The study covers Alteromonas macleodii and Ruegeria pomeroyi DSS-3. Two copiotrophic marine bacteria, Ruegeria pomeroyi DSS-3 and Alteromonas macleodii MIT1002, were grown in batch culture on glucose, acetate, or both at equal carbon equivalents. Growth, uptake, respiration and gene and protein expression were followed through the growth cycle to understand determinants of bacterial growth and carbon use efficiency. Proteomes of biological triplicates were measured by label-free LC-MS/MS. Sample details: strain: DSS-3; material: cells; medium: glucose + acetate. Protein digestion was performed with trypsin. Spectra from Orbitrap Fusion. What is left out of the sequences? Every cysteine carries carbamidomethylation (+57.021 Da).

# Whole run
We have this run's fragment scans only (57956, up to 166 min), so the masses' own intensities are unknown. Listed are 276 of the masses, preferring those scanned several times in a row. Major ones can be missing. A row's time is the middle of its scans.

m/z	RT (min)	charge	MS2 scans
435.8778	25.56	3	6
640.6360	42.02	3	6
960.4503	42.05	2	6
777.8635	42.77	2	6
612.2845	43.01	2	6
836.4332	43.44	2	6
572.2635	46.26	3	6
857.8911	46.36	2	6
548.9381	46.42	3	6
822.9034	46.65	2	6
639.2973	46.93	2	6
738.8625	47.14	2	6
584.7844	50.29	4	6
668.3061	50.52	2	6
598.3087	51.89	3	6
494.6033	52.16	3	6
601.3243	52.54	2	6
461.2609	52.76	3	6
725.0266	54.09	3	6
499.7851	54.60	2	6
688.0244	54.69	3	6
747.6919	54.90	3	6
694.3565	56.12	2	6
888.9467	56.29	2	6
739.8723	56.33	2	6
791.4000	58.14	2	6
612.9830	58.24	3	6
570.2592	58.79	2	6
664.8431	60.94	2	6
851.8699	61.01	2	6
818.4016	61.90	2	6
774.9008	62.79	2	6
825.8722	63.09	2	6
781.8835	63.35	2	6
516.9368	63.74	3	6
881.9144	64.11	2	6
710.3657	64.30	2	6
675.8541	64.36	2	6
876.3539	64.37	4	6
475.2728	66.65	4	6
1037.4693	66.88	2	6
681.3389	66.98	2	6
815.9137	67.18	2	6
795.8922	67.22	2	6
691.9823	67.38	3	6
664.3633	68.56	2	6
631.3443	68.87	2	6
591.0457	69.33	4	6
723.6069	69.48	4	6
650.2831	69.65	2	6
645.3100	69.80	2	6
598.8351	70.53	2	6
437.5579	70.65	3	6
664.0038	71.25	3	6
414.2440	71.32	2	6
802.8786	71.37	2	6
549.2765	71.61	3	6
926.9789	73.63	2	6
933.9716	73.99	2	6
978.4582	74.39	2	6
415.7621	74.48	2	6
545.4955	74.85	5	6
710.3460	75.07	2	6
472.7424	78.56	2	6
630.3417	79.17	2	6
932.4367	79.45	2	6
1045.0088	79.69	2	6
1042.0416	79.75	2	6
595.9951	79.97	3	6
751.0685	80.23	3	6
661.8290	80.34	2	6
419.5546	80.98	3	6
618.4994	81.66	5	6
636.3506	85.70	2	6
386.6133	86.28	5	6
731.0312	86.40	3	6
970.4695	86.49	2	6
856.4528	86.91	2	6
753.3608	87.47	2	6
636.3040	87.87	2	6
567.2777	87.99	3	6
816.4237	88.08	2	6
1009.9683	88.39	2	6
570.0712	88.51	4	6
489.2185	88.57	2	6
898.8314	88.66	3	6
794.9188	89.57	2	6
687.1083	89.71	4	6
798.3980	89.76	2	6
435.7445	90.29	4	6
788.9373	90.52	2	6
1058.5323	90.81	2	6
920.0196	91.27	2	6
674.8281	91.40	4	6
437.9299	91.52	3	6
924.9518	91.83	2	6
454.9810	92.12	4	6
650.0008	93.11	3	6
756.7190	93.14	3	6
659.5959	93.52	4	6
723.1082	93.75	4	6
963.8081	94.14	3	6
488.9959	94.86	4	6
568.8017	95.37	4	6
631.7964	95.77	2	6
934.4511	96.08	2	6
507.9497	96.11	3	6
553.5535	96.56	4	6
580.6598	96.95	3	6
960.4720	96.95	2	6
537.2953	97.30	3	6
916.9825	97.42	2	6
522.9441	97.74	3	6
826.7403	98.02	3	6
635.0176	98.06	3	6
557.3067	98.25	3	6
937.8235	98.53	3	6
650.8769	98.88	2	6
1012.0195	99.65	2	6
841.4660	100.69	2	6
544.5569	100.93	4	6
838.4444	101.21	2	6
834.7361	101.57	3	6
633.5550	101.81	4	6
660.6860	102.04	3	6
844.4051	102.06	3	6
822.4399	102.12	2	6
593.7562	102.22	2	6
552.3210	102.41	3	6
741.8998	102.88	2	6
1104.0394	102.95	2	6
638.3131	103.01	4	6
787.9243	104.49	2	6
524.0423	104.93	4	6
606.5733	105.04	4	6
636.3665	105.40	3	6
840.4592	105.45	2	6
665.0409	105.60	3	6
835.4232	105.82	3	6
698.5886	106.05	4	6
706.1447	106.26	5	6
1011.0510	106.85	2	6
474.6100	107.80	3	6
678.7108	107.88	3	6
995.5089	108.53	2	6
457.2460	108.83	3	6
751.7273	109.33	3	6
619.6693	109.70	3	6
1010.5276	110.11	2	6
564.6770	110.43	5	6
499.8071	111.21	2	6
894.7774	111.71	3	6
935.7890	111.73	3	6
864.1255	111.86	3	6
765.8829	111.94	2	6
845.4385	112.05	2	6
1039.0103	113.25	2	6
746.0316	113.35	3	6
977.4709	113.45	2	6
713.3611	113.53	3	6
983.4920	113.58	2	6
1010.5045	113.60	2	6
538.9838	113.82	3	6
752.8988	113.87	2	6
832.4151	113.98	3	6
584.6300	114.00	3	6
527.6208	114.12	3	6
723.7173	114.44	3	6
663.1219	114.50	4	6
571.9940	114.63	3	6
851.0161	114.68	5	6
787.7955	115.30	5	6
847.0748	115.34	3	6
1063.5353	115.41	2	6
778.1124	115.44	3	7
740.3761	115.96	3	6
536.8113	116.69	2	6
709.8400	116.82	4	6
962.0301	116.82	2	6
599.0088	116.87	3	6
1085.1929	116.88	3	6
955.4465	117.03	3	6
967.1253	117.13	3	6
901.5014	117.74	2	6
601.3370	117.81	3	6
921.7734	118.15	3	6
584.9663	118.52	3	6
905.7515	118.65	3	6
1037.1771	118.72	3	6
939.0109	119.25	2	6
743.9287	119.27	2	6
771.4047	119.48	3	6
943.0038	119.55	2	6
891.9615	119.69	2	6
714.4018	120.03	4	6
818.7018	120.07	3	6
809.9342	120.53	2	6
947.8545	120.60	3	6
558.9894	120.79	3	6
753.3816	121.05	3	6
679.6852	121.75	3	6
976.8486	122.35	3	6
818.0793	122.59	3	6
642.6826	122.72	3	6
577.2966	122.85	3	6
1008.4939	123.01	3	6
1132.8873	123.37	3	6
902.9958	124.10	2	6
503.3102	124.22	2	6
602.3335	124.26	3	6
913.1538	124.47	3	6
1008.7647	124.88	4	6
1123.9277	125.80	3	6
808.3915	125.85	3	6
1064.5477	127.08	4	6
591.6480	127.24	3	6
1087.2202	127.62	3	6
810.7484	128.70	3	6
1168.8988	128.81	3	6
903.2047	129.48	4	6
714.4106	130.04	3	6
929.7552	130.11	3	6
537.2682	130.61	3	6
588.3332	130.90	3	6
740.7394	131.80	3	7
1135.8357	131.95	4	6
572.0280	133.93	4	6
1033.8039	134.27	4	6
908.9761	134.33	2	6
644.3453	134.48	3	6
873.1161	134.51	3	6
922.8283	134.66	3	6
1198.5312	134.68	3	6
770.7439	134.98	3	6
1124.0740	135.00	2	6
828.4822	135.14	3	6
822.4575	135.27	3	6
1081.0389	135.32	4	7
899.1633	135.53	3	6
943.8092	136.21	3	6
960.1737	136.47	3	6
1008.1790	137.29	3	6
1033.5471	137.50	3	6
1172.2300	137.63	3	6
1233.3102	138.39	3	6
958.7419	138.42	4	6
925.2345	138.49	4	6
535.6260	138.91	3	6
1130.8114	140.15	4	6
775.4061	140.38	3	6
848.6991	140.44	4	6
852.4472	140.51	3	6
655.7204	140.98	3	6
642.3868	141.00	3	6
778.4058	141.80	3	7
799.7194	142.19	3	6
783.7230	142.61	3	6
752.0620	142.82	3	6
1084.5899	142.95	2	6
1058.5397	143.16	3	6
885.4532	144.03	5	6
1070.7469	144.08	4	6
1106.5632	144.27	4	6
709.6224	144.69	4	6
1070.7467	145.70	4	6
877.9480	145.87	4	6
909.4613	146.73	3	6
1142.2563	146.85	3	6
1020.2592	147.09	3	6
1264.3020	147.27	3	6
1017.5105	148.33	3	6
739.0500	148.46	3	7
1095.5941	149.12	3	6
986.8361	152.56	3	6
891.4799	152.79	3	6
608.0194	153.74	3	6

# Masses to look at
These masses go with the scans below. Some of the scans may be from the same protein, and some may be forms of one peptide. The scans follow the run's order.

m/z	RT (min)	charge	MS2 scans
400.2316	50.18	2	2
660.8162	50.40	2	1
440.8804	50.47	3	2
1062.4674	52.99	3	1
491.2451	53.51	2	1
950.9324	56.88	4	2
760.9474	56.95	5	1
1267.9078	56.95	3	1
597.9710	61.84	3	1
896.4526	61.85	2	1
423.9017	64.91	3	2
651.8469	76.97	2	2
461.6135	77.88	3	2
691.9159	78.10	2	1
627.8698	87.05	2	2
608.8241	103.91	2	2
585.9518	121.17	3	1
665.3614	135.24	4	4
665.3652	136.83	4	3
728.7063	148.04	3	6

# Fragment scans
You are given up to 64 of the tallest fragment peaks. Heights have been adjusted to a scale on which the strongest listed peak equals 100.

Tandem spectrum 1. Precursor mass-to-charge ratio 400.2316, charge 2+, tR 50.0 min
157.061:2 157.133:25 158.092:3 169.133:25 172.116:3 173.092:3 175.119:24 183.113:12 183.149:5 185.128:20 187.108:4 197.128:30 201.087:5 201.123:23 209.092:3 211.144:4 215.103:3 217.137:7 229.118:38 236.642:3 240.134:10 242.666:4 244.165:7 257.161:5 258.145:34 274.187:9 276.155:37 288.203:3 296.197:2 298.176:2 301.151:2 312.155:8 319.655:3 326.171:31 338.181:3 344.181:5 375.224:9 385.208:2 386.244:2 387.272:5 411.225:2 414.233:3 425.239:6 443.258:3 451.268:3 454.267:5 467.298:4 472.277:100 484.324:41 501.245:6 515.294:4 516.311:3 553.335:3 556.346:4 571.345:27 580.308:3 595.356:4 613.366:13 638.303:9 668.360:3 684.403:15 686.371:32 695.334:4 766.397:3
Ranked matches:
1. IDVPVEK - 99%
Protein: Kinase, pfkB family (SPO3582, Q5LMI1)
Annotated peaks: 169.133 int VP-28; 187.108 int DV-28; 197.128 int VP; 201.123 a2; 215.103 int DV; 229.118 b2; 236.642 y4(2+); 258.145 y2-18; 276.155 y2; 296.197 int VPV; 312.155 int DVP; 326.171 int PVE; 375.224 y3; 411.225 int DVPV; 425.239 b4; 454.267 y4-18; 472.277 y4; 553.335 y5-18; 571.345 y5; 668.360 y6-18; 686.371 y6

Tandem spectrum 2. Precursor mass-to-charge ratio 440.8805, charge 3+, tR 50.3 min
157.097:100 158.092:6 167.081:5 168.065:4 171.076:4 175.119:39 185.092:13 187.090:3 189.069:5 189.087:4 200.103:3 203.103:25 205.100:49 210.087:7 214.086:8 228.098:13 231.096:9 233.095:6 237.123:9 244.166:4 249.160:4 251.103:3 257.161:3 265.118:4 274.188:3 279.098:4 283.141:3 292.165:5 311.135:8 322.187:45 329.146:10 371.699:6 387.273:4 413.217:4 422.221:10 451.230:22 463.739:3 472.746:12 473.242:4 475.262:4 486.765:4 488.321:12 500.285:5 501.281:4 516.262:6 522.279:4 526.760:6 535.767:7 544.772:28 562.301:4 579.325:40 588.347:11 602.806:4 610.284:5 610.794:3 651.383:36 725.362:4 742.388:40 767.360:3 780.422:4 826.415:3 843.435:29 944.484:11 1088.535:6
Ranked matches:
1. TMGSTTYKEFR - 99%
Protein: ATP-dependent Clp protease, ATP-binding subunit ClpA (clpA, Q5LNN4)
Annotated peaks: 158.092 y1-17; 171.076 int ST-18; 175.119 y1; 185.092 int TT-18; 189.069 int MG; 189.087 int ST; 203.103 int TT; 205.100 a2; 233.095 b2; 237.123 int TY-28; 265.118 int TY; 292.165 int YK; 322.187 y2; 371.699 y5(2+); 413.217 y6-18(2+); 422.221 y6(2+); 451.230 y3; 463.739 y7-18(2+); 472.746 y7(2+); 516.262 y8(2+); 535.767 y9-18(2+); 544.772 y9(2+); 562.301 y4-17; 579.325 y4; 725.362 y5-17; 742.388 y5; 826.415 y6-17; 843.435 y6; 944.484 y7; 1088.535 y9

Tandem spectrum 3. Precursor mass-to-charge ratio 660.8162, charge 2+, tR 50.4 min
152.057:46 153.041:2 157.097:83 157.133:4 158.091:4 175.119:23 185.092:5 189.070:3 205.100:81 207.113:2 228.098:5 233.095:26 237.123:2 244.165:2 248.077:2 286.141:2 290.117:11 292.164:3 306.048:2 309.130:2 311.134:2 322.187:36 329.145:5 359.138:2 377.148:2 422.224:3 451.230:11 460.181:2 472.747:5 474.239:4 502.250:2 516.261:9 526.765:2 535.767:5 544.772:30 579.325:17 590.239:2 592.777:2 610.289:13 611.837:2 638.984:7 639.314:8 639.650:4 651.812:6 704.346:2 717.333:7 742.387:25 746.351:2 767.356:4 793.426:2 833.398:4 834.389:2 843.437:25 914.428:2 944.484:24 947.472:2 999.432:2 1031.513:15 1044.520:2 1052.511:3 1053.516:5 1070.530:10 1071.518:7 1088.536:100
Same neutral mass as scan 2, at another charge and at about the same time. Shared peaks include scan 2's y5, y6, y6(2+), y7, y7(2+), y8(2+), y9 and y9(2+).
Ranked matches:
1. TMGSTTYKEFR - 99%
Protein: ATP-dependent Clp protease, ATP-binding subunit ClpA (clpA, Q5LNN4)
Annotated peaks: 158.091 y1-17; 175.119 y1; 189.070 int MG; 205.100 a2; 233.095 b2; 290.117 b3; 292.164 int YK; 322.187 y2; 359.138 b4-18; 377.148 b4; 422.224 y6(2+); 451.230 y3; 460.181 b5-18; 472.747 y7(2+); 516.261 y8(2+); 535.767 y9-18(2+); 544.772 y9(2+); 579.325 y4; 610.289 y10(2+); 651.812 precursor-18(2+); 742.387 y5; 843.437 y6; 944.484 y7; 1031.513 y8; 1070.530 y9-18; 1071.518 y9-17; 1088.536 y9

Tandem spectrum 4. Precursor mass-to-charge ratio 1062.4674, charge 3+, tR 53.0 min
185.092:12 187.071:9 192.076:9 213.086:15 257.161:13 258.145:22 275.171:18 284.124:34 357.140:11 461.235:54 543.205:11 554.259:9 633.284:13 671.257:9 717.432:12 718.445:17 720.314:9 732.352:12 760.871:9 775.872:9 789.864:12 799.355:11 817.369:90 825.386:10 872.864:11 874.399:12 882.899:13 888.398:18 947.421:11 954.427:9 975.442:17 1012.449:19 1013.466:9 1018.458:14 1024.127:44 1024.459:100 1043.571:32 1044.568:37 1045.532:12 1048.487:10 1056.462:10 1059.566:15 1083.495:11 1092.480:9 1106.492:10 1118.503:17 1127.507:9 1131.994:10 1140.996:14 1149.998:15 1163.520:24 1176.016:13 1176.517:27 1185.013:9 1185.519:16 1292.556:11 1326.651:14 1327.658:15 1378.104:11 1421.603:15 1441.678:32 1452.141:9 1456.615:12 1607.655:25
Ranked matches:
1. DPAFGENRPVTGAEHGEEETSSAPSGDGEQK - 99%
Protein: ATP-dependent Clp protease, ATP-binding subunit ClpA (clpA, Q5LNN4)
Annotated peaks: 185.092 a2; 187.071 int GE; 213.086 b2; 257.161 y2-18; 258.145 y2-17; 275.171 y2; 284.124 b3; 357.140 int PSGD; 461.235 y4; 543.205 int PSGDGE; 633.284 y6; 720.314 y7; 789.864 b15(2+); 799.355 y8-18; 817.369 y8; 872.864 y17(2+); 882.899 b17(2+); 888.398 y9; 947.421 b18(2+); 975.442 y10; 1024.127 y30(3+); 1024.459 y30(3+) M+1; 1056.462 precursor-18(3+); 1140.996 b22-17(2+); 1149.998 y23(2+); 1163.520 y12; 1176.016 b23-18(2+); 1176.517 b23-18(2+) M+1; 1185.013 b23(2+); 1185.519 b23(2+) M+1; 1292.556 y13; 1378.104 y27(2+); 1421.603 y14; 1441.678 b14; 1607.655 y16

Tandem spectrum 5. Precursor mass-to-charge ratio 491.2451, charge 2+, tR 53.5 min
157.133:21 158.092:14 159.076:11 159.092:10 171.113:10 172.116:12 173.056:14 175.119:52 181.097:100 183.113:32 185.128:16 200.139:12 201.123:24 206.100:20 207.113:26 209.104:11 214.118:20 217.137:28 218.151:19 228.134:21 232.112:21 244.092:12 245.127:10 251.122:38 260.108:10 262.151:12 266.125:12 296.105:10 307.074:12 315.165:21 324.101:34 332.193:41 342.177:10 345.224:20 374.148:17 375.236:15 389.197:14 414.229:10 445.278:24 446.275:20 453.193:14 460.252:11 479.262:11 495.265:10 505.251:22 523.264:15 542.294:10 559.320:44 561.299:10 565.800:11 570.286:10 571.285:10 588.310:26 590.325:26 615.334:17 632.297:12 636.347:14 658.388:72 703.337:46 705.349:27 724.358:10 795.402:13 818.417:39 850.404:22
Ranked matches:
1. YCVNLNAK - 99%
Protein: ATP-dependent Clp protease, ATP-binding subunit ClpA (clpA, Q5LNN4)
Annotated peaks: 200.139 y2-18; 201.123 y2-17; 218.151 y2; 296.105 a2; 315.165 y3-17; 324.101 b2; 332.193 y3; 342.177 int NLN; 374.148 int CVN; 445.278 y4; 542.294 y5-17; 559.320 y5; 658.388 y6; 818.417 y7

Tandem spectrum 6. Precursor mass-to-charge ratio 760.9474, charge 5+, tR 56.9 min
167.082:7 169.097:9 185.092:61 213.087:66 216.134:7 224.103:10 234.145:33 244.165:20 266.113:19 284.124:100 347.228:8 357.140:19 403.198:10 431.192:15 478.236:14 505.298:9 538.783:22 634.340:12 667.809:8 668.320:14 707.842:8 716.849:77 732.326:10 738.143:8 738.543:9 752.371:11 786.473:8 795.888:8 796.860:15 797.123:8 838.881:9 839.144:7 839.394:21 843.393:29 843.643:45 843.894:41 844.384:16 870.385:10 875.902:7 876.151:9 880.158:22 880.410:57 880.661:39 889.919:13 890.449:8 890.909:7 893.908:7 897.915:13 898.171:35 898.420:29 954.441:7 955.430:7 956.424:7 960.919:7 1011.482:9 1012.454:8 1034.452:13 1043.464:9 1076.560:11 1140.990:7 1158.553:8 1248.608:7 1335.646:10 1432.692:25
Relative to scan 4, this peptide measures about 615.32 Da heavier. The peaks in common include scan 4's b2 and b3. Moved by the same mass: scan 4's y4 to 1076.560 (y10 here), y6 to 1248.608 (y12 here), y7 to 1335.646 (y13 here), y8 to 1432.692 (y14 here).
Ranked matches:
1. DPAFGENRPVTGAEHGEEETSSAPSGDGEQKESALSK - 90%
Protein: ATP-dependent Clp protease, ATP-binding subunit ClpA (clpA, Q5LNN4)
Annotated peaks: 169.097 int PA; 185.092 a2; 213.087 b2; 216.134 y2-18; 234.145 y2; 266.113 b3-18; 284.124 b3; 347.228 y3; 357.140 int PSGD; 403.198 a4; 431.192 b4; 478.236 y14(3+); 505.298 y5; 538.783 y10(2+); 634.340 y6; 668.320 y13(2+); 707.842 y14-18(2+); 716.849 y14(2+); 752.371 y15(2+); 795.888 y16(2+); 839.394 y17(2+); 889.919 y18(2+); 954.441 y19(2+); 1076.560 y10; 1140.990 b22-17(2+); 1248.608 y12; 1335.646 y13; 1432.692 y14

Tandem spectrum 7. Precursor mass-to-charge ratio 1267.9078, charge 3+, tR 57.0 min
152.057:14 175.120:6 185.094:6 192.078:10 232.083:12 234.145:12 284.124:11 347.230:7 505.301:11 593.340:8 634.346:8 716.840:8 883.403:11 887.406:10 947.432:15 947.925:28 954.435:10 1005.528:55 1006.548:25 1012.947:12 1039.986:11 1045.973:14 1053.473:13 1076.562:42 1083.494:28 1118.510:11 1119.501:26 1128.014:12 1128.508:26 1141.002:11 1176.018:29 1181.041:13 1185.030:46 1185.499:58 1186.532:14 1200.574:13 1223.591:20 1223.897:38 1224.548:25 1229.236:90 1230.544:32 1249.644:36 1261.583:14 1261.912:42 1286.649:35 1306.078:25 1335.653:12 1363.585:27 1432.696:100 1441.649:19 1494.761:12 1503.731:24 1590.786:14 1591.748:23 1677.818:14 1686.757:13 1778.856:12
Ranked matches:
1. DPAFGENRPVTGAEHGEEETSSAPSGDGEQKESALSK via the M+1 peak - 85%
Protein: ATP-dependent Clp protease, ATP-binding subunit ClpA (clpA, Q5LNN4)
Annotated peaks: 185.094 a2; 234.145 y2; 284.124 b3; 347.230 y3; 505.301 y5; 634.346 y6; 716.840 y14(2+); 887.406 b8; 947.432 b18(2+); 954.435 y19(2+); 1053.473 b20-18(2+); 1076.562 y10; 1083.494 y21(2+); 1141.002 b22-17(2+); 1176.018 b23-18(2+); 1185.030 b23(2+); 1223.591 b12-18; 1224.548 b12-17; 1229.236 y36(3+); 1261.583 precursor-18(3+); 1261.912 precursor-17(3+); 1335.653 y13; 1432.696 y14; 1441.649 b14; 1503.731 y15; 1590.786 y16; 1677.818 y17; 1778.856 y18

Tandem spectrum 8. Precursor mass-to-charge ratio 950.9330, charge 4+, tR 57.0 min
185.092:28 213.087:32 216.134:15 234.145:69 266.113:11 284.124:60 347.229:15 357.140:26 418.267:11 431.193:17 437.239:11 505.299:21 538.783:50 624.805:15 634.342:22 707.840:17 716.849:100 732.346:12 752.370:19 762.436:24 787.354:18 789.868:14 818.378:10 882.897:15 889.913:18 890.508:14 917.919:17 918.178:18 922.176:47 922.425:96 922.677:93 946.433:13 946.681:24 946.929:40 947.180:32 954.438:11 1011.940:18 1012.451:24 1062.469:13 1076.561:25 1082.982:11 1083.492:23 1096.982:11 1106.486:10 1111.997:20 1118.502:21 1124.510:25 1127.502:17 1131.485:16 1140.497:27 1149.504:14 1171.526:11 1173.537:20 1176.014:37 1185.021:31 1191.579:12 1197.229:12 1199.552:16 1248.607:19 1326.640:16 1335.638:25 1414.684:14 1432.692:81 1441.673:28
The same neutral mass as scan 6, in a different charge state and at about the same time. The peaks in common include scan 6's y10(2+), y12, y13, y14, y14(2+), y15(2+), y18(2+) and y19(2+).
Ranked matches:
1. DPAFGENRPVTGAEHGEEETSSAPSGDGEQKESALSK - 99%
Protein: ATP-dependent Clp protease, ATP-binding subunit ClpA (clpA, Q5LNN4)
Annotated peaks: 185.092 a2; 213.087 b2; 216.134 y2-18; 234.145 y2; 266.113 b3-18; 284.124 b3; 347.229 y3; 357.140 int PSGD; 418.267 y4; 431.193 b4; 437.239 y8-17(2+); 505.299 y5; 538.783 y10(2+); 624.805 y12(2+); 634.342 y6; 707.840 y14-18(2+); 716.849 y14(2+); 752.370 y15(2+); 762.436 y7; 787.354 y23(3+); 789.868 b15(2+); 818.378 b16(2+); 882.897 b17(2+); 889.913 y18(2+); 922.176 y36(4+); 922.425 y36(4+) M+1; 922.677 y36(4+) M+2; 946.433 precursor-18(4+); 946.681 precursor-17(4+); 946.929 precursor-17(4+) M+1; 947.180 precursor-17(4+) M+2; 954.438 y19(2+); 1011.940 b19(2+); 1012.451 b19(2+) M+1; 1062.469 b20(2+); 1076.561 y10; 1083.492 y21(2+); 1096.982 b21-18(2+); 1111.997 y22(2+); 1140.497 b22-18(2+); 1149.504 b22(2+); 1171.526 y23-18(2+); 1176.014 b23-18(2+); 1185.021 b23(2+); 1191.579 y11; 1248.607 y12; 1335.638 y13; 1414.684 y14-18; 1432.692 y14; 1441.673 b14

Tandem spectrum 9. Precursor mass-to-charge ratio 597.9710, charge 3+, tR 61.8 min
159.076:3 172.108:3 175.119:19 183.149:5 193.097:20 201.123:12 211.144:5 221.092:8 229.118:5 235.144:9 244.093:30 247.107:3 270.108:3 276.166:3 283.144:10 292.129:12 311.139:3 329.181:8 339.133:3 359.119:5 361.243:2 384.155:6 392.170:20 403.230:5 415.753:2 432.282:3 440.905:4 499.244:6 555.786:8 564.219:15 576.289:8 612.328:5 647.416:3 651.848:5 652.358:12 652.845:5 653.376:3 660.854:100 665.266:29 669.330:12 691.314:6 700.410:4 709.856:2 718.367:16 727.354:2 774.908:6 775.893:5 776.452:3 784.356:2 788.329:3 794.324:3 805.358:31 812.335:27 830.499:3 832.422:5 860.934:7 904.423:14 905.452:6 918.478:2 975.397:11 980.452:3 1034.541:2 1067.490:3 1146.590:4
Ranked matches:
1. AGDIDPLIGRDHEVER - 99%
Protein: ATP-dependent Clp protease, ATP-binding subunit ClpA (clpA, Q5LNN4)
Annotated peaks: 175.119 y1; 244.093 b3; 403.230 y3; 499.244 y8(2+); 555.786 y9(2+); 612.328 y10(2+); 651.848 y11-18(2+); 660.854 y11(2+); 669.330 y5; 709.856 y12-17(2+); 718.367 y12(2+); 774.908 y13(2+); 784.356 y6; 832.422 y14(2+); 860.934 y15(2+); 980.452 y8-17

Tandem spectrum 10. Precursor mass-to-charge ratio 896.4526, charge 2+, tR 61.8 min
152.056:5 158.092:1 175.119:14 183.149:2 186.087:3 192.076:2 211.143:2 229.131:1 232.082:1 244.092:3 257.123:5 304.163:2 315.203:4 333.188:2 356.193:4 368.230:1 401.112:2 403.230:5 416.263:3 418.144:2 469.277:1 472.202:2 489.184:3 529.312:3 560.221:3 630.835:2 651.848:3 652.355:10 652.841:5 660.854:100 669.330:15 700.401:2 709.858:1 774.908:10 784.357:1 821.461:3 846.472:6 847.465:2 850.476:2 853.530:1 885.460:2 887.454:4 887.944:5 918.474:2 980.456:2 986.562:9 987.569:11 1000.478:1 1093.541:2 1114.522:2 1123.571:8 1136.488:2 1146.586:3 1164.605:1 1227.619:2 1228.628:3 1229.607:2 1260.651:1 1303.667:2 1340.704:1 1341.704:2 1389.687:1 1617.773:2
The same neutral mass as scan 9, at another charge and at about the same time. The peaks in common include that scan's b3, y1, y3, y5, y6, y11(2+) and y13(2+).
Ranked matches:
1. AGDIDPLIGRDHEVER - 99%
Protein: ATP-dependent Clp protease, ATP-binding subunit ClpA (clpA, Q5LNN4)
Annotated peaks: 158.092 y1-17; 175.119 y1; 183.149 int PL-28; 211.143 int PL; 244.092 b3; 304.163 y2; 403.230 y3; 472.202 b5; 651.848 y11-18(2+); 660.854 y11(2+); 669.330 y5; 709.858 y12-17(2+); 774.908 y13(2+); 784.357 y6; 887.454 precursor-18(2+); 887.944 precursor-17(2+); 980.456 y8-17; 1093.541 y9-17; 1123.571 b11; 1303.667 y11-17; 1389.687 b13; 1617.773 b15

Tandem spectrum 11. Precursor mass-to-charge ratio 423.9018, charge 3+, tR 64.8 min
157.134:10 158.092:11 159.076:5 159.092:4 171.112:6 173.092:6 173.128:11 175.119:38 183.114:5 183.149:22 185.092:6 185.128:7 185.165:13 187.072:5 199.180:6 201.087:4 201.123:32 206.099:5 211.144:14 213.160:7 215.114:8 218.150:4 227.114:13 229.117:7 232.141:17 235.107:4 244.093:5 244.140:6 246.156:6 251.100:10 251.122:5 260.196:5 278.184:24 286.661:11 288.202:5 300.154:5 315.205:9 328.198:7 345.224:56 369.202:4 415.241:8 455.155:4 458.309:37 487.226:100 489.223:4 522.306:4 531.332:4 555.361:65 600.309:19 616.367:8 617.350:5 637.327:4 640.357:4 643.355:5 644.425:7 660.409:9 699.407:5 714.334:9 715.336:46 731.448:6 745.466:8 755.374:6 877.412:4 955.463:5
Ranked matches:
1. SRAGDIDPLIGR - 99%
Protein: ATP-dependent Clp protease, ATP-binding subunit ClpA (clpA, Q5LNN4)
Annotated peaks: 158.092 b3(2+); 171.112 int IG; 175.119 y1; 183.149 int PL-28; 201.123 int DI-28; 211.144 int PL; 215.114 y2-17; 227.114 b2-17; 229.117 int DI; 232.141 y2; 244.093 int AGD; 244.140 b2; 278.184 y5(2+); 328.198 y3-17; 345.224 y3; 458.309 y4; 487.226 b5; 555.361 y5; 600.309 b6; 715.336 b7

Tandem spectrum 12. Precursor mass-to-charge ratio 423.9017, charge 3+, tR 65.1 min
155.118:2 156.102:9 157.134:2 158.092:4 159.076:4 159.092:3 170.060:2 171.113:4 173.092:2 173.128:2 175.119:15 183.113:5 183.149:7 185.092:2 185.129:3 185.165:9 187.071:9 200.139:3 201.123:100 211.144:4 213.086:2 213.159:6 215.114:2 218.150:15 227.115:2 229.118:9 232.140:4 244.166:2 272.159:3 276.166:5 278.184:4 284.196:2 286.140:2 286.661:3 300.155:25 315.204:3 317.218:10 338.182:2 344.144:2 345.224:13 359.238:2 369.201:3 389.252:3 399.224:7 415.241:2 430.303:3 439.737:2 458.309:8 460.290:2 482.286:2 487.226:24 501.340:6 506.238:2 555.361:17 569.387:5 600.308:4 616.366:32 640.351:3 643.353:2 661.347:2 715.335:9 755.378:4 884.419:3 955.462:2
Same precursor as scan 11 and at about the same time. Recurring here: that scan's b6, b7, y1, y2, y3, y4, y5 and y5(2+).
Ranked matches:
1. SRAGDIDPLIGR - 99%
Protein: ATP-dependent Clp protease, ATP-binding subunit ClpA (clpA, Q5LNN4)
Annotated peaks: 158.092 b3(2+); 175.119 y1; 215.114 y2-17; 227.115 b2-17; 232.140 y2; 278.184 y5(2+); 284.196 int LIG; 286.140 int GDI; 344.144 int DID; 345.224 y3; 458.309 y4; 487.226 b5; 555.361 y5; 600.308 b6; 715.335 b7

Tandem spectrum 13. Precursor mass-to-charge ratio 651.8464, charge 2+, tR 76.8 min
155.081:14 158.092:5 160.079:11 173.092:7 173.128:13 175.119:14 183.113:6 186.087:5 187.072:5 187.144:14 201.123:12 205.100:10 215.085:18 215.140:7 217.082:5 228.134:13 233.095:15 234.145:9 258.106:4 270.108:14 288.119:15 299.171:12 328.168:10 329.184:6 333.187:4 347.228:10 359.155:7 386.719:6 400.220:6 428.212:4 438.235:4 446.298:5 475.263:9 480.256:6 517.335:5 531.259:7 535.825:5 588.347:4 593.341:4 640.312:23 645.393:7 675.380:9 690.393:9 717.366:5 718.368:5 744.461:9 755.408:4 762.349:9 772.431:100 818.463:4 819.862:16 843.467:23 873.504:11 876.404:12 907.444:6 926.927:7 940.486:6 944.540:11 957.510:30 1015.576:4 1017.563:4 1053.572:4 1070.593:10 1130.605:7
Ranked matches:
1. MTLNAPSLSAAAR - 99%
Protein: Uncharacterized protein (SPO2942, Q5LPA6)
Annotated peaks: 158.092 y1-17; 173.128 int SL-28; 175.119 y1; 183.113 int SL-18; 186.087 int NA; 187.144 int TL-28; 201.123 int SL; 205.100 a2; 215.085 b2-18; 215.140 int TL; 228.134 int LN; 233.095 b2; 299.171 int LNA; 328.168 b3-18; 329.184 y7-18(2+); 386.719 y8(2+); 400.220 int TLNA; 475.263 y5; 531.259 b5; 588.347 y6; 675.380 y7; 755.408 y8-17; 772.431 y8; 843.467 y9; 940.486 y10-17; 957.510 y10; 1053.572 y11-17; 1070.593 y11
Looks chimeric with: ATDAAEVQAVLSK [z=2] - 173.092 b2; 234.145 y2; 288.119 b3; 347.228 y3; 359.155 b4; 446.298 y4; 517.335 y5; 645.393 y6; 744.461 y7; 873.504 y8; 944.540 y9; 1015.576 y10; 1130.605 y11

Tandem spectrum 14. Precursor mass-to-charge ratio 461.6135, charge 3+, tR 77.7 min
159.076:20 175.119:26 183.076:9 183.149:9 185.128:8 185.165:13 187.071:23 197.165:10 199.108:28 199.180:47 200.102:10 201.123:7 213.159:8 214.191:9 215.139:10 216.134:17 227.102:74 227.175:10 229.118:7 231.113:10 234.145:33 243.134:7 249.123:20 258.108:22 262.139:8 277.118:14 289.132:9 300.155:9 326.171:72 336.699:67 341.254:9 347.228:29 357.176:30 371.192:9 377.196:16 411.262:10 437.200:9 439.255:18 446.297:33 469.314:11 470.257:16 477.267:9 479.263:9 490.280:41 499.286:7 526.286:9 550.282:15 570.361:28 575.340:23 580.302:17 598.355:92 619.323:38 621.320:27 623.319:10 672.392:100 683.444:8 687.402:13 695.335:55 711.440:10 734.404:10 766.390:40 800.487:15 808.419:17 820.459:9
Ranked matches:
1. KIVAGEIPEVLSK - 99%
Protein: ATP-dependent Clp protease, ATP-binding subunit ClpA (clpA, Q5LNN4)
Annotated peaks: 214.191 a2; 215.139 y4-17(2+); 216.134 y2-18; 234.145 y2; 258.108 int AGE; 300.155 int GEI; 326.171 int PEV; 336.699 y6(2+); 341.254 b3; 347.228 y3; 357.176 int VAGE; 371.192 int AGEI; 439.255 int IPEV; 446.297 y4; 469.314 b5; 477.267 y9-18(2+); 526.286 int PEVLS; 570.361 a6; 575.340 y5; 598.355 b6; 672.392 y6; 683.444 a7; 711.440 b7

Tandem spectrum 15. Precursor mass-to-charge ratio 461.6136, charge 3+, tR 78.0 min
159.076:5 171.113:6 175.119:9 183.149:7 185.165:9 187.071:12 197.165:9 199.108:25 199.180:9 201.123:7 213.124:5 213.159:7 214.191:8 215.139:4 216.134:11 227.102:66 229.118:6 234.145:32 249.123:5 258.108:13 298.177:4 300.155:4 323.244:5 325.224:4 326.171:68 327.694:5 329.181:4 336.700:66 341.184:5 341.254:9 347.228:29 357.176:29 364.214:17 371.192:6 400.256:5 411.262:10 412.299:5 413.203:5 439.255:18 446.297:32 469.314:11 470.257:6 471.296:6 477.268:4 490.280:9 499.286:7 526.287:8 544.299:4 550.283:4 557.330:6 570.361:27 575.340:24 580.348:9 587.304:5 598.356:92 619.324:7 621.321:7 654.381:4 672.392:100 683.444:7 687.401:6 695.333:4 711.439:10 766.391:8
The same precursor as scan 14 and at about the same time. Shared peaks include scan 14's b6, b7, y2, y3, y4, y5, y6 and y6(2+).
Ranked matches:
1. KIVAGEIPEVLSK - 99%
Protein: ATP-dependent Clp protease, ATP-binding subunit ClpA (clpA, Q5LNN4)
Annotated peaks: 159.076 int GE-28; 171.113 int VA; 185.165 int IV-28; 187.071 int GE; 199.108 int PE-28; 201.123 int LS; 213.159 int IV; 214.191 a2; 215.139 y4-17(2+); 216.134 y2-18; 227.102 int PE; 229.118 int EV; 234.145 y2; 258.108 int AGE; 300.155 int GEI; 323.244 b3-18; 326.171 int PEV; 327.694 y6-18(2+); 336.700 y6(2+); 341.254 b3; 347.228 y3; 357.176 int VAGE; 371.192 int AGEI; 439.255 int IPEV; 446.297 y4; 469.314 b5; 477.268 y9-18(2+); 526.287 int PEVLS; 557.330 y5-18; 570.361 a6; 575.340 y5; 580.348 b6-18; 598.356 b6; 654.381 y6-18; 672.392 y6; 683.444 a7; 711.439 b7

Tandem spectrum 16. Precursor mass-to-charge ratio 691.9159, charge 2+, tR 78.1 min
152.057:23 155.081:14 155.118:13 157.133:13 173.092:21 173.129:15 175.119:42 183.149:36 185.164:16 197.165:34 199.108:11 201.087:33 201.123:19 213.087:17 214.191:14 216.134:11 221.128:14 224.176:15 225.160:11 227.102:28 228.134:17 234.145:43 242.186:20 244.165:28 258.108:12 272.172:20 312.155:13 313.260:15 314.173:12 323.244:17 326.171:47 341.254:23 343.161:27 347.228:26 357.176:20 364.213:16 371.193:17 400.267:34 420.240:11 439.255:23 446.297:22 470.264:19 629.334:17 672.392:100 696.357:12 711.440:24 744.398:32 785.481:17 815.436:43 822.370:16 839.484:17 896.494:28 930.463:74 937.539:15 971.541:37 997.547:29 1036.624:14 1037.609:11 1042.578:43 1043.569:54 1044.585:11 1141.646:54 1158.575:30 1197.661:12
Same neutral mass as scan 14, at another charge and at about the same time. Recurring here: that scan's b3, b7, y2, y3, y4 and y6.
Ranked matches:
1. KIVAGEIPEVLSK - 99%
Protein: ATP-dependent Clp protease, ATP-binding subunit ClpA (clpA, Q5LNN4)
Annotated peaks: 214.191 a2; 216.134 y2-18; 224.176 b2-18; 225.160 b2-17; 228.134 int VAG; 234.145 y2; 242.186 b2; 258.108 int AGE; 313.260 a3; 323.244 b3-18; 326.171 int PEV; 341.254 b3; 347.228 y3; 357.176 int VAGE; 371.193 int AGEI; 439.255 int IPEV; 446.297 y4; 672.392 y6; 711.440 b7; 785.481 y7; 937.539 b9; 971.541 y9; 1042.578 y10; 1141.646 y11

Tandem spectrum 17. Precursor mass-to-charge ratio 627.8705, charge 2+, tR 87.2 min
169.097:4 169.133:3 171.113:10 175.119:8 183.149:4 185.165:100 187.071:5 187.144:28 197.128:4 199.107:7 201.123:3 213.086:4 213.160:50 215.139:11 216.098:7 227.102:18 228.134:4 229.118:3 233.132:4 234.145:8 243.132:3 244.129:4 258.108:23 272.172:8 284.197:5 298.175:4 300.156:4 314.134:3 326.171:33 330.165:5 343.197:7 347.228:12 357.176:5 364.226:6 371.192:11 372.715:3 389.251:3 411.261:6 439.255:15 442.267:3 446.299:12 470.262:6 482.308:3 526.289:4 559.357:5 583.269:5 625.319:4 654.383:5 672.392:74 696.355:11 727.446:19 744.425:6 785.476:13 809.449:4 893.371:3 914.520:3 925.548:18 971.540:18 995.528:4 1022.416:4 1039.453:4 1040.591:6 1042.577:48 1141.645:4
Compared with scan 16, the neutral mass is about 128.09 Da lighter. The peaks in common include that scan's y2, y3, y4, y6, y7, y9, y10 and y11. Moved by the same mass: scan 16's b3 to 213.160 (b2 here).
Ranked matches:
1. IVAGEIPEVLSK - 99%
Protein: ATP-dependent Clp protease, ATP-binding subunit ClpA (clpA, Q5LNN4)
Annotated peaks: 171.113 int VA; 185.165 a2; 187.071 int GE; 199.107 int PE-28; 201.123 int LS; 213.160 b2; 215.139 int EI-28; 227.102 int PE; 228.134 int VAG; 229.118 int EV; 234.145 y2; 243.132 int EI; 258.108 int AGE; 284.197 b3; 300.156 int GEI; 326.171 int PEV; 347.228 y3; 357.176 int VAGE; 371.192 int AGEI; 439.255 int IPEV; 442.267 a5; 446.299 y4; 470.262 b5; 526.289 int PEVLS; 654.383 y6-18; 672.392 y6; 785.476 y7; 914.520 y8; 971.540 y9; 1042.577 y10; 1141.645 y11

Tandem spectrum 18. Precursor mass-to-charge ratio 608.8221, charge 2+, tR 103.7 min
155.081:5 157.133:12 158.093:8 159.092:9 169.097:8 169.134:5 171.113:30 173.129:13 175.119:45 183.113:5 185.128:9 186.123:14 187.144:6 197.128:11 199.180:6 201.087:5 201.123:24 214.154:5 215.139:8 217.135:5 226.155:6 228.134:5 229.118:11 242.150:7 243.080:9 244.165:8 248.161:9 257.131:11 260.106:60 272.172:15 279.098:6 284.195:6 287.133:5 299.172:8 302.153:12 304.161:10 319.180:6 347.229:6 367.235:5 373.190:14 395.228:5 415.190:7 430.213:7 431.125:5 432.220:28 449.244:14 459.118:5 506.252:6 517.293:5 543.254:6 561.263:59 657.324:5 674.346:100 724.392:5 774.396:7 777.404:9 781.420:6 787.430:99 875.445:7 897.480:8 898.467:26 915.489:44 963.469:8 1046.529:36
Ranked matches:
1. GIMQLIEQER - 99%
Protein: Kinase, pfkB family (SPO3582, Q5LMI1)
Annotated peaks: 158.093 y1-17; 171.113 b2; 175.119 y1; 214.154 int QL-28; 242.150 int QL; 260.106 int MQ; 287.133 y2-17; 302.153 b3; 304.161 y2; 373.190 int IMQ; 415.190 y3-17; 430.213 b4; 432.220 y3; 449.244 y7-18(2+); 543.254 y4-18; 561.263 y4; 657.324 y5-17; 674.346 y5; 787.430 y6; 897.480 y7-18; 898.467 y7-17; 915.489 y7; 1046.529 y8

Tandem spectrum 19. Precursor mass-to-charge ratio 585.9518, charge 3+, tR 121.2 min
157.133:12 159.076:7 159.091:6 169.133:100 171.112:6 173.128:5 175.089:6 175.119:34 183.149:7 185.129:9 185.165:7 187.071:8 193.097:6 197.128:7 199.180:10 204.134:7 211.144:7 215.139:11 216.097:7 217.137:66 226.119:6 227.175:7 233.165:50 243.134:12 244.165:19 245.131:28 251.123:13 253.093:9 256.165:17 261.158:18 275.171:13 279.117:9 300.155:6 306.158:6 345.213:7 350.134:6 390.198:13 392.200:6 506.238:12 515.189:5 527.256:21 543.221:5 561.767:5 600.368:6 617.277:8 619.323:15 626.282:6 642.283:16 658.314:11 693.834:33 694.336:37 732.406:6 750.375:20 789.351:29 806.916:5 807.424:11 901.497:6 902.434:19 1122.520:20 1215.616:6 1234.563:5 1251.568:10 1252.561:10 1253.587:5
Ranked matches:
1. LMFLEGYLFDHDAGK - 99%
Protein: Kinase, pfkB family (SPO3582, Q5LMI1)
Annotated peaks: 204.134 y2; 217.137 a2; 245.131 b2; 275.171 y3; 300.155 int LEG; 350.134 int EGY; 390.198 y4; 392.200 b3; 515.189 int FDHD; 527.256 y5; 561.767 y10(2+); 617.277 y11-18(2+); 626.282 y11(2+); 642.283 y6; 789.351 y7; 902.434 y8; 1122.520 y10; 1251.568 y11; 1252.561 y11 M+1
Looks chimeric with: SGAVNMVVVDSVAALTPK [z=3] - 216.097 b3; 244.165 y2; 345.213 y3; 600.368 y6; 901.497 y9

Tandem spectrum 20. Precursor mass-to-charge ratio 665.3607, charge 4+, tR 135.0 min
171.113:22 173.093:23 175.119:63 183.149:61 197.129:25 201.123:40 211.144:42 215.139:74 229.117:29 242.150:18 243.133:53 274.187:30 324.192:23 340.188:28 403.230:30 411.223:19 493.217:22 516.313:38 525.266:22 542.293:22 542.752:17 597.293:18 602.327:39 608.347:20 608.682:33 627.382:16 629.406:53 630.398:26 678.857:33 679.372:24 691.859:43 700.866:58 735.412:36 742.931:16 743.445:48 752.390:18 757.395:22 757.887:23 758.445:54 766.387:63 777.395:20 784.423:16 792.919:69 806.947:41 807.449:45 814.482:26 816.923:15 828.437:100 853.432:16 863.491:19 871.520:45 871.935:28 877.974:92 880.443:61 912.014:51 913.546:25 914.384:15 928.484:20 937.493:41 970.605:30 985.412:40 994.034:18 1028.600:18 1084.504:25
Ranked matches:
1. EVISHIGPRPEANMVELLKENGLL - 90%
Protein: Kinase, pfkB family (SPO3582, Q5LMI1)
Annotated peaks: 201.123 a2; 229.117 b2; 324.192 b3-18; 340.188 b6(2+); 411.223 b4-18; 679.372 b6; 691.859 b13-18(2+); 700.866 b13(2+); 766.387 b14(2+); 871.935 b16-17(2+); 880.443 b16(2+); 928.484 b17-17(2+); 1028.600 y9

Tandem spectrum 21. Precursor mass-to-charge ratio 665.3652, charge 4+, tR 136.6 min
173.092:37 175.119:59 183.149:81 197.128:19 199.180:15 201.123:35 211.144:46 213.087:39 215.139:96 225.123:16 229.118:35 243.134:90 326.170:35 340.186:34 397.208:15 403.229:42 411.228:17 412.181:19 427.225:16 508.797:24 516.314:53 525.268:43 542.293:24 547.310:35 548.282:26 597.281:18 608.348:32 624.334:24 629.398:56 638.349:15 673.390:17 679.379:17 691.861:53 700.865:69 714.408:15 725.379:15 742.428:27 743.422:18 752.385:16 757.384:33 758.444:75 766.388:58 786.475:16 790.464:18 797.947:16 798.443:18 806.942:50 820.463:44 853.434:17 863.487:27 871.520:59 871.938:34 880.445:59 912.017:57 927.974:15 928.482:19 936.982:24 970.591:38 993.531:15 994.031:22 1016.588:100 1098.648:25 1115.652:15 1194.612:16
Same precursor as scan 20, but 2 min later. Shared peaks include that scan's b2, b6, b6(2+), b13(2+), b14(2+) and b16(2+).
Ranked matches:
1. EVISHIGPRPEANMVELLKENGLL - 90%
Protein: Kinase, pfkB family (SPO3582, Q5LMI1)
Annotated peaks: 201.123 a2; 229.118 b2; 340.186 b6(2+); 411.228 b4-18; 412.181 int PEAN; 548.282 b5-18; 673.390 y6; 679.379 b6; 691.861 b13-18(2+); 700.865 b13(2+); 757.384 b14-18(2+); 766.388 b14(2+); 786.475 y7; 871.938 b16-17(2+); 880.445 b16(2+); 927.974 b17-18(2+); 928.482 b17-17(2+); 936.982 b17(2+); 993.531 b18(2+); 994.031 b18(2+) M+1
Looks chimeric with: TAPLEAADKQVLELLLDR [z=3] - 173.092 b2; 175.119 y1; 403.229 y3; 516.314 y4; 629.398 y5; 758.444 y6; 871.520 y7; 970.591 y8; 1098.648 y9

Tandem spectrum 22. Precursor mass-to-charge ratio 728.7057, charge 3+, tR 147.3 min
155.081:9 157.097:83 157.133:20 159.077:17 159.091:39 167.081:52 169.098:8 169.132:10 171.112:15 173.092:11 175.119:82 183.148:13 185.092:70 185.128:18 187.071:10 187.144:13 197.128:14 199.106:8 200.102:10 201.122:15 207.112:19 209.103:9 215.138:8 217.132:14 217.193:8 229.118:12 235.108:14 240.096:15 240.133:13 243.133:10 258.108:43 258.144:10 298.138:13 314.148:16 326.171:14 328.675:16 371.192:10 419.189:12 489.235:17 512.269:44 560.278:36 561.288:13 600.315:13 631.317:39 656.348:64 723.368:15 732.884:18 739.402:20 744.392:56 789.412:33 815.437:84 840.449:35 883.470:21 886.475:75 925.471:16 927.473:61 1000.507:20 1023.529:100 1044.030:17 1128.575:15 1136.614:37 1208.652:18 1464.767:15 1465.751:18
Ranked matches:
1. PSFSSTLEQAIHAALAAANER - 99%
Protein: ATP-dependent Clp protease, ATP-binding subunit ClpA (clpA, Q5LNN4)
Annotated peaks: 157.097 a2; 157.133 int AI-28; 167.081 b2-18; 175.119 y1; 185.092 b2; 185.128 int AI; 187.144 int TL-28; 197.128 int TL-18; 200.102 int QA; 207.112 int SF-28; 209.103 int HA; 215.138 int TL; 235.108 int SF; 240.096 int EQ-18; 243.133 int LE; 258.108 int EQ; 314.148 b3-18; 371.192 int LEQ; 419.189 b4; 489.235 y4; 512.269 y10(2+); 560.278 y5; 631.317 y6; 732.884 y14(2+); 744.392 y7; 789.412 y15(2+); 815.437 y8; 883.470 y17(2+); 886.475 y9; 1000.507 y19(2+); 1023.529 y10; 1044.030 y20(2+); 1136.614 y11; 1464.767 y14

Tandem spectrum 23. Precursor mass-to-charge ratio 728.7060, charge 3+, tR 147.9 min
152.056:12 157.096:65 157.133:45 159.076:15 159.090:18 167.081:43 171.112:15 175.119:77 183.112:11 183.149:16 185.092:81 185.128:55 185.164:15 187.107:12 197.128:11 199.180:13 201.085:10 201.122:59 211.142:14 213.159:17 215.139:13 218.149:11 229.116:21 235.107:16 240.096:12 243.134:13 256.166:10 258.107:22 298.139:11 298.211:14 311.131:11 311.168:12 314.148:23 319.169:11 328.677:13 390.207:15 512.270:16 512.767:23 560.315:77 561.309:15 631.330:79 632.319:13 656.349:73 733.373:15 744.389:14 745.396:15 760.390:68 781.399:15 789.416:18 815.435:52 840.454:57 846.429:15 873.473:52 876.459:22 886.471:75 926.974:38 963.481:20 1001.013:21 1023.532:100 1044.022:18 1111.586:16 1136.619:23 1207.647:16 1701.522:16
The same precursor as scan 22. Shared peaks include that scan's y7, y8, y9, y10, y10(2+), y11, y15(2+) and y20(2+).
Ranked matches:
1. PSFSSTLEQAIHAALAAANER - 99%
Protein: ATP-dependent Clp protease, ATP-binding subunit ClpA (clpA, Q5LNN4)
Annotated peaks: 157.096 a2; 167.081 b2-18; 175.119 y1; 185.092 b2; 256.166 int AAL; 314.148 b3-18; 512.270 y10(2+); 744.389 y7; 789.416 y15(2+); 815.435 y8; 886.471 y9; 926.974 y18(2+); 1023.532 y10; 1044.022 y20(2+); 1136.619 y11; 1207.647 y12

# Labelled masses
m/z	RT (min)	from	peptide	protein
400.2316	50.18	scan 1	IDVPVEK	Kinase, pfkB family (Q5LMI1)
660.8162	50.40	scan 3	TMGSTTYKEFR	clpA
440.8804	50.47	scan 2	TMGSTTYKEFR	clpA
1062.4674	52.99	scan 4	DPAFGENRPVTGAEHGEEETSSAPSGDGEQK	clpA
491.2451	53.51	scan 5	YCVNLNAK	clpA
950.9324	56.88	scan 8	DPAFGENRPVTGAEHGEEETSSAPSGDGEQKESALSK	clpA
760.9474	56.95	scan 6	DPAFGENRPVTGAEHGEEETSSAPSGDGEQKESALSK	clpA
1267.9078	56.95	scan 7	DPAFGENRPVTGAEHGEEETSSAPSGDGEQKESALSK via the M+1 peak	clpA
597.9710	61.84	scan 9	AGDIDPLIGRDHEVER	clpA
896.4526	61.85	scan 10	AGDIDPLIGRDHEVER	clpA
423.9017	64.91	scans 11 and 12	SRAGDIDPLIGR	clpA
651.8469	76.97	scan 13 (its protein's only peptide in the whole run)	MTLNAPSLSAAAR	Uncharacterized protein (Q5LPA6) (rests on one peptide)
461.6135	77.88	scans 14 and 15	KIVAGEIPEVLSK	clpA
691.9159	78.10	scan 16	KIVAGEIPEVLSK	clpA
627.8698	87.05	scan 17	IVAGEIPEVLSK	clpA
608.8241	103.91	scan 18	GIMQLIEQER	Kinase, pfkB family (Q5LMI1)
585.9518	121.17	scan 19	LMFLEGYLFDHDAGK	Kinase, pfkB family (Q5LMI1)
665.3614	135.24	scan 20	EVISHIGPRPEANMVELLKENGLL	Kinase, pfkB family (Q5LMI1)
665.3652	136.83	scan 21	EVISHIGPRPEANMVELLKENGLL	Kinase, pfkB family (Q5LMI1)
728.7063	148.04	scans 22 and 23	PSFSSTLEQAIHAALAAANER	clpA

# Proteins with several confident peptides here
- Scans 1, 18, 19, 20 and 21: 4 peptides of Kinase, pfkB family (SPO3582, Q5LMI1). These scans cover residues 33-42, 152-166, 259-265 and 305-328 of its 328 residues.
- Scans 2, 3, 4, 5, 6, 7, 8, 9, 10, 11, 12, 14, 15, 16, 17, 22 and 23: 9 peptides of ATP-dependent Clp protease, ATP-binding subunit ClpA (clpA, Q5LNN4). These scans cover residues 2-22, 147-209, 242-254 and 330-340 of its 775 residues.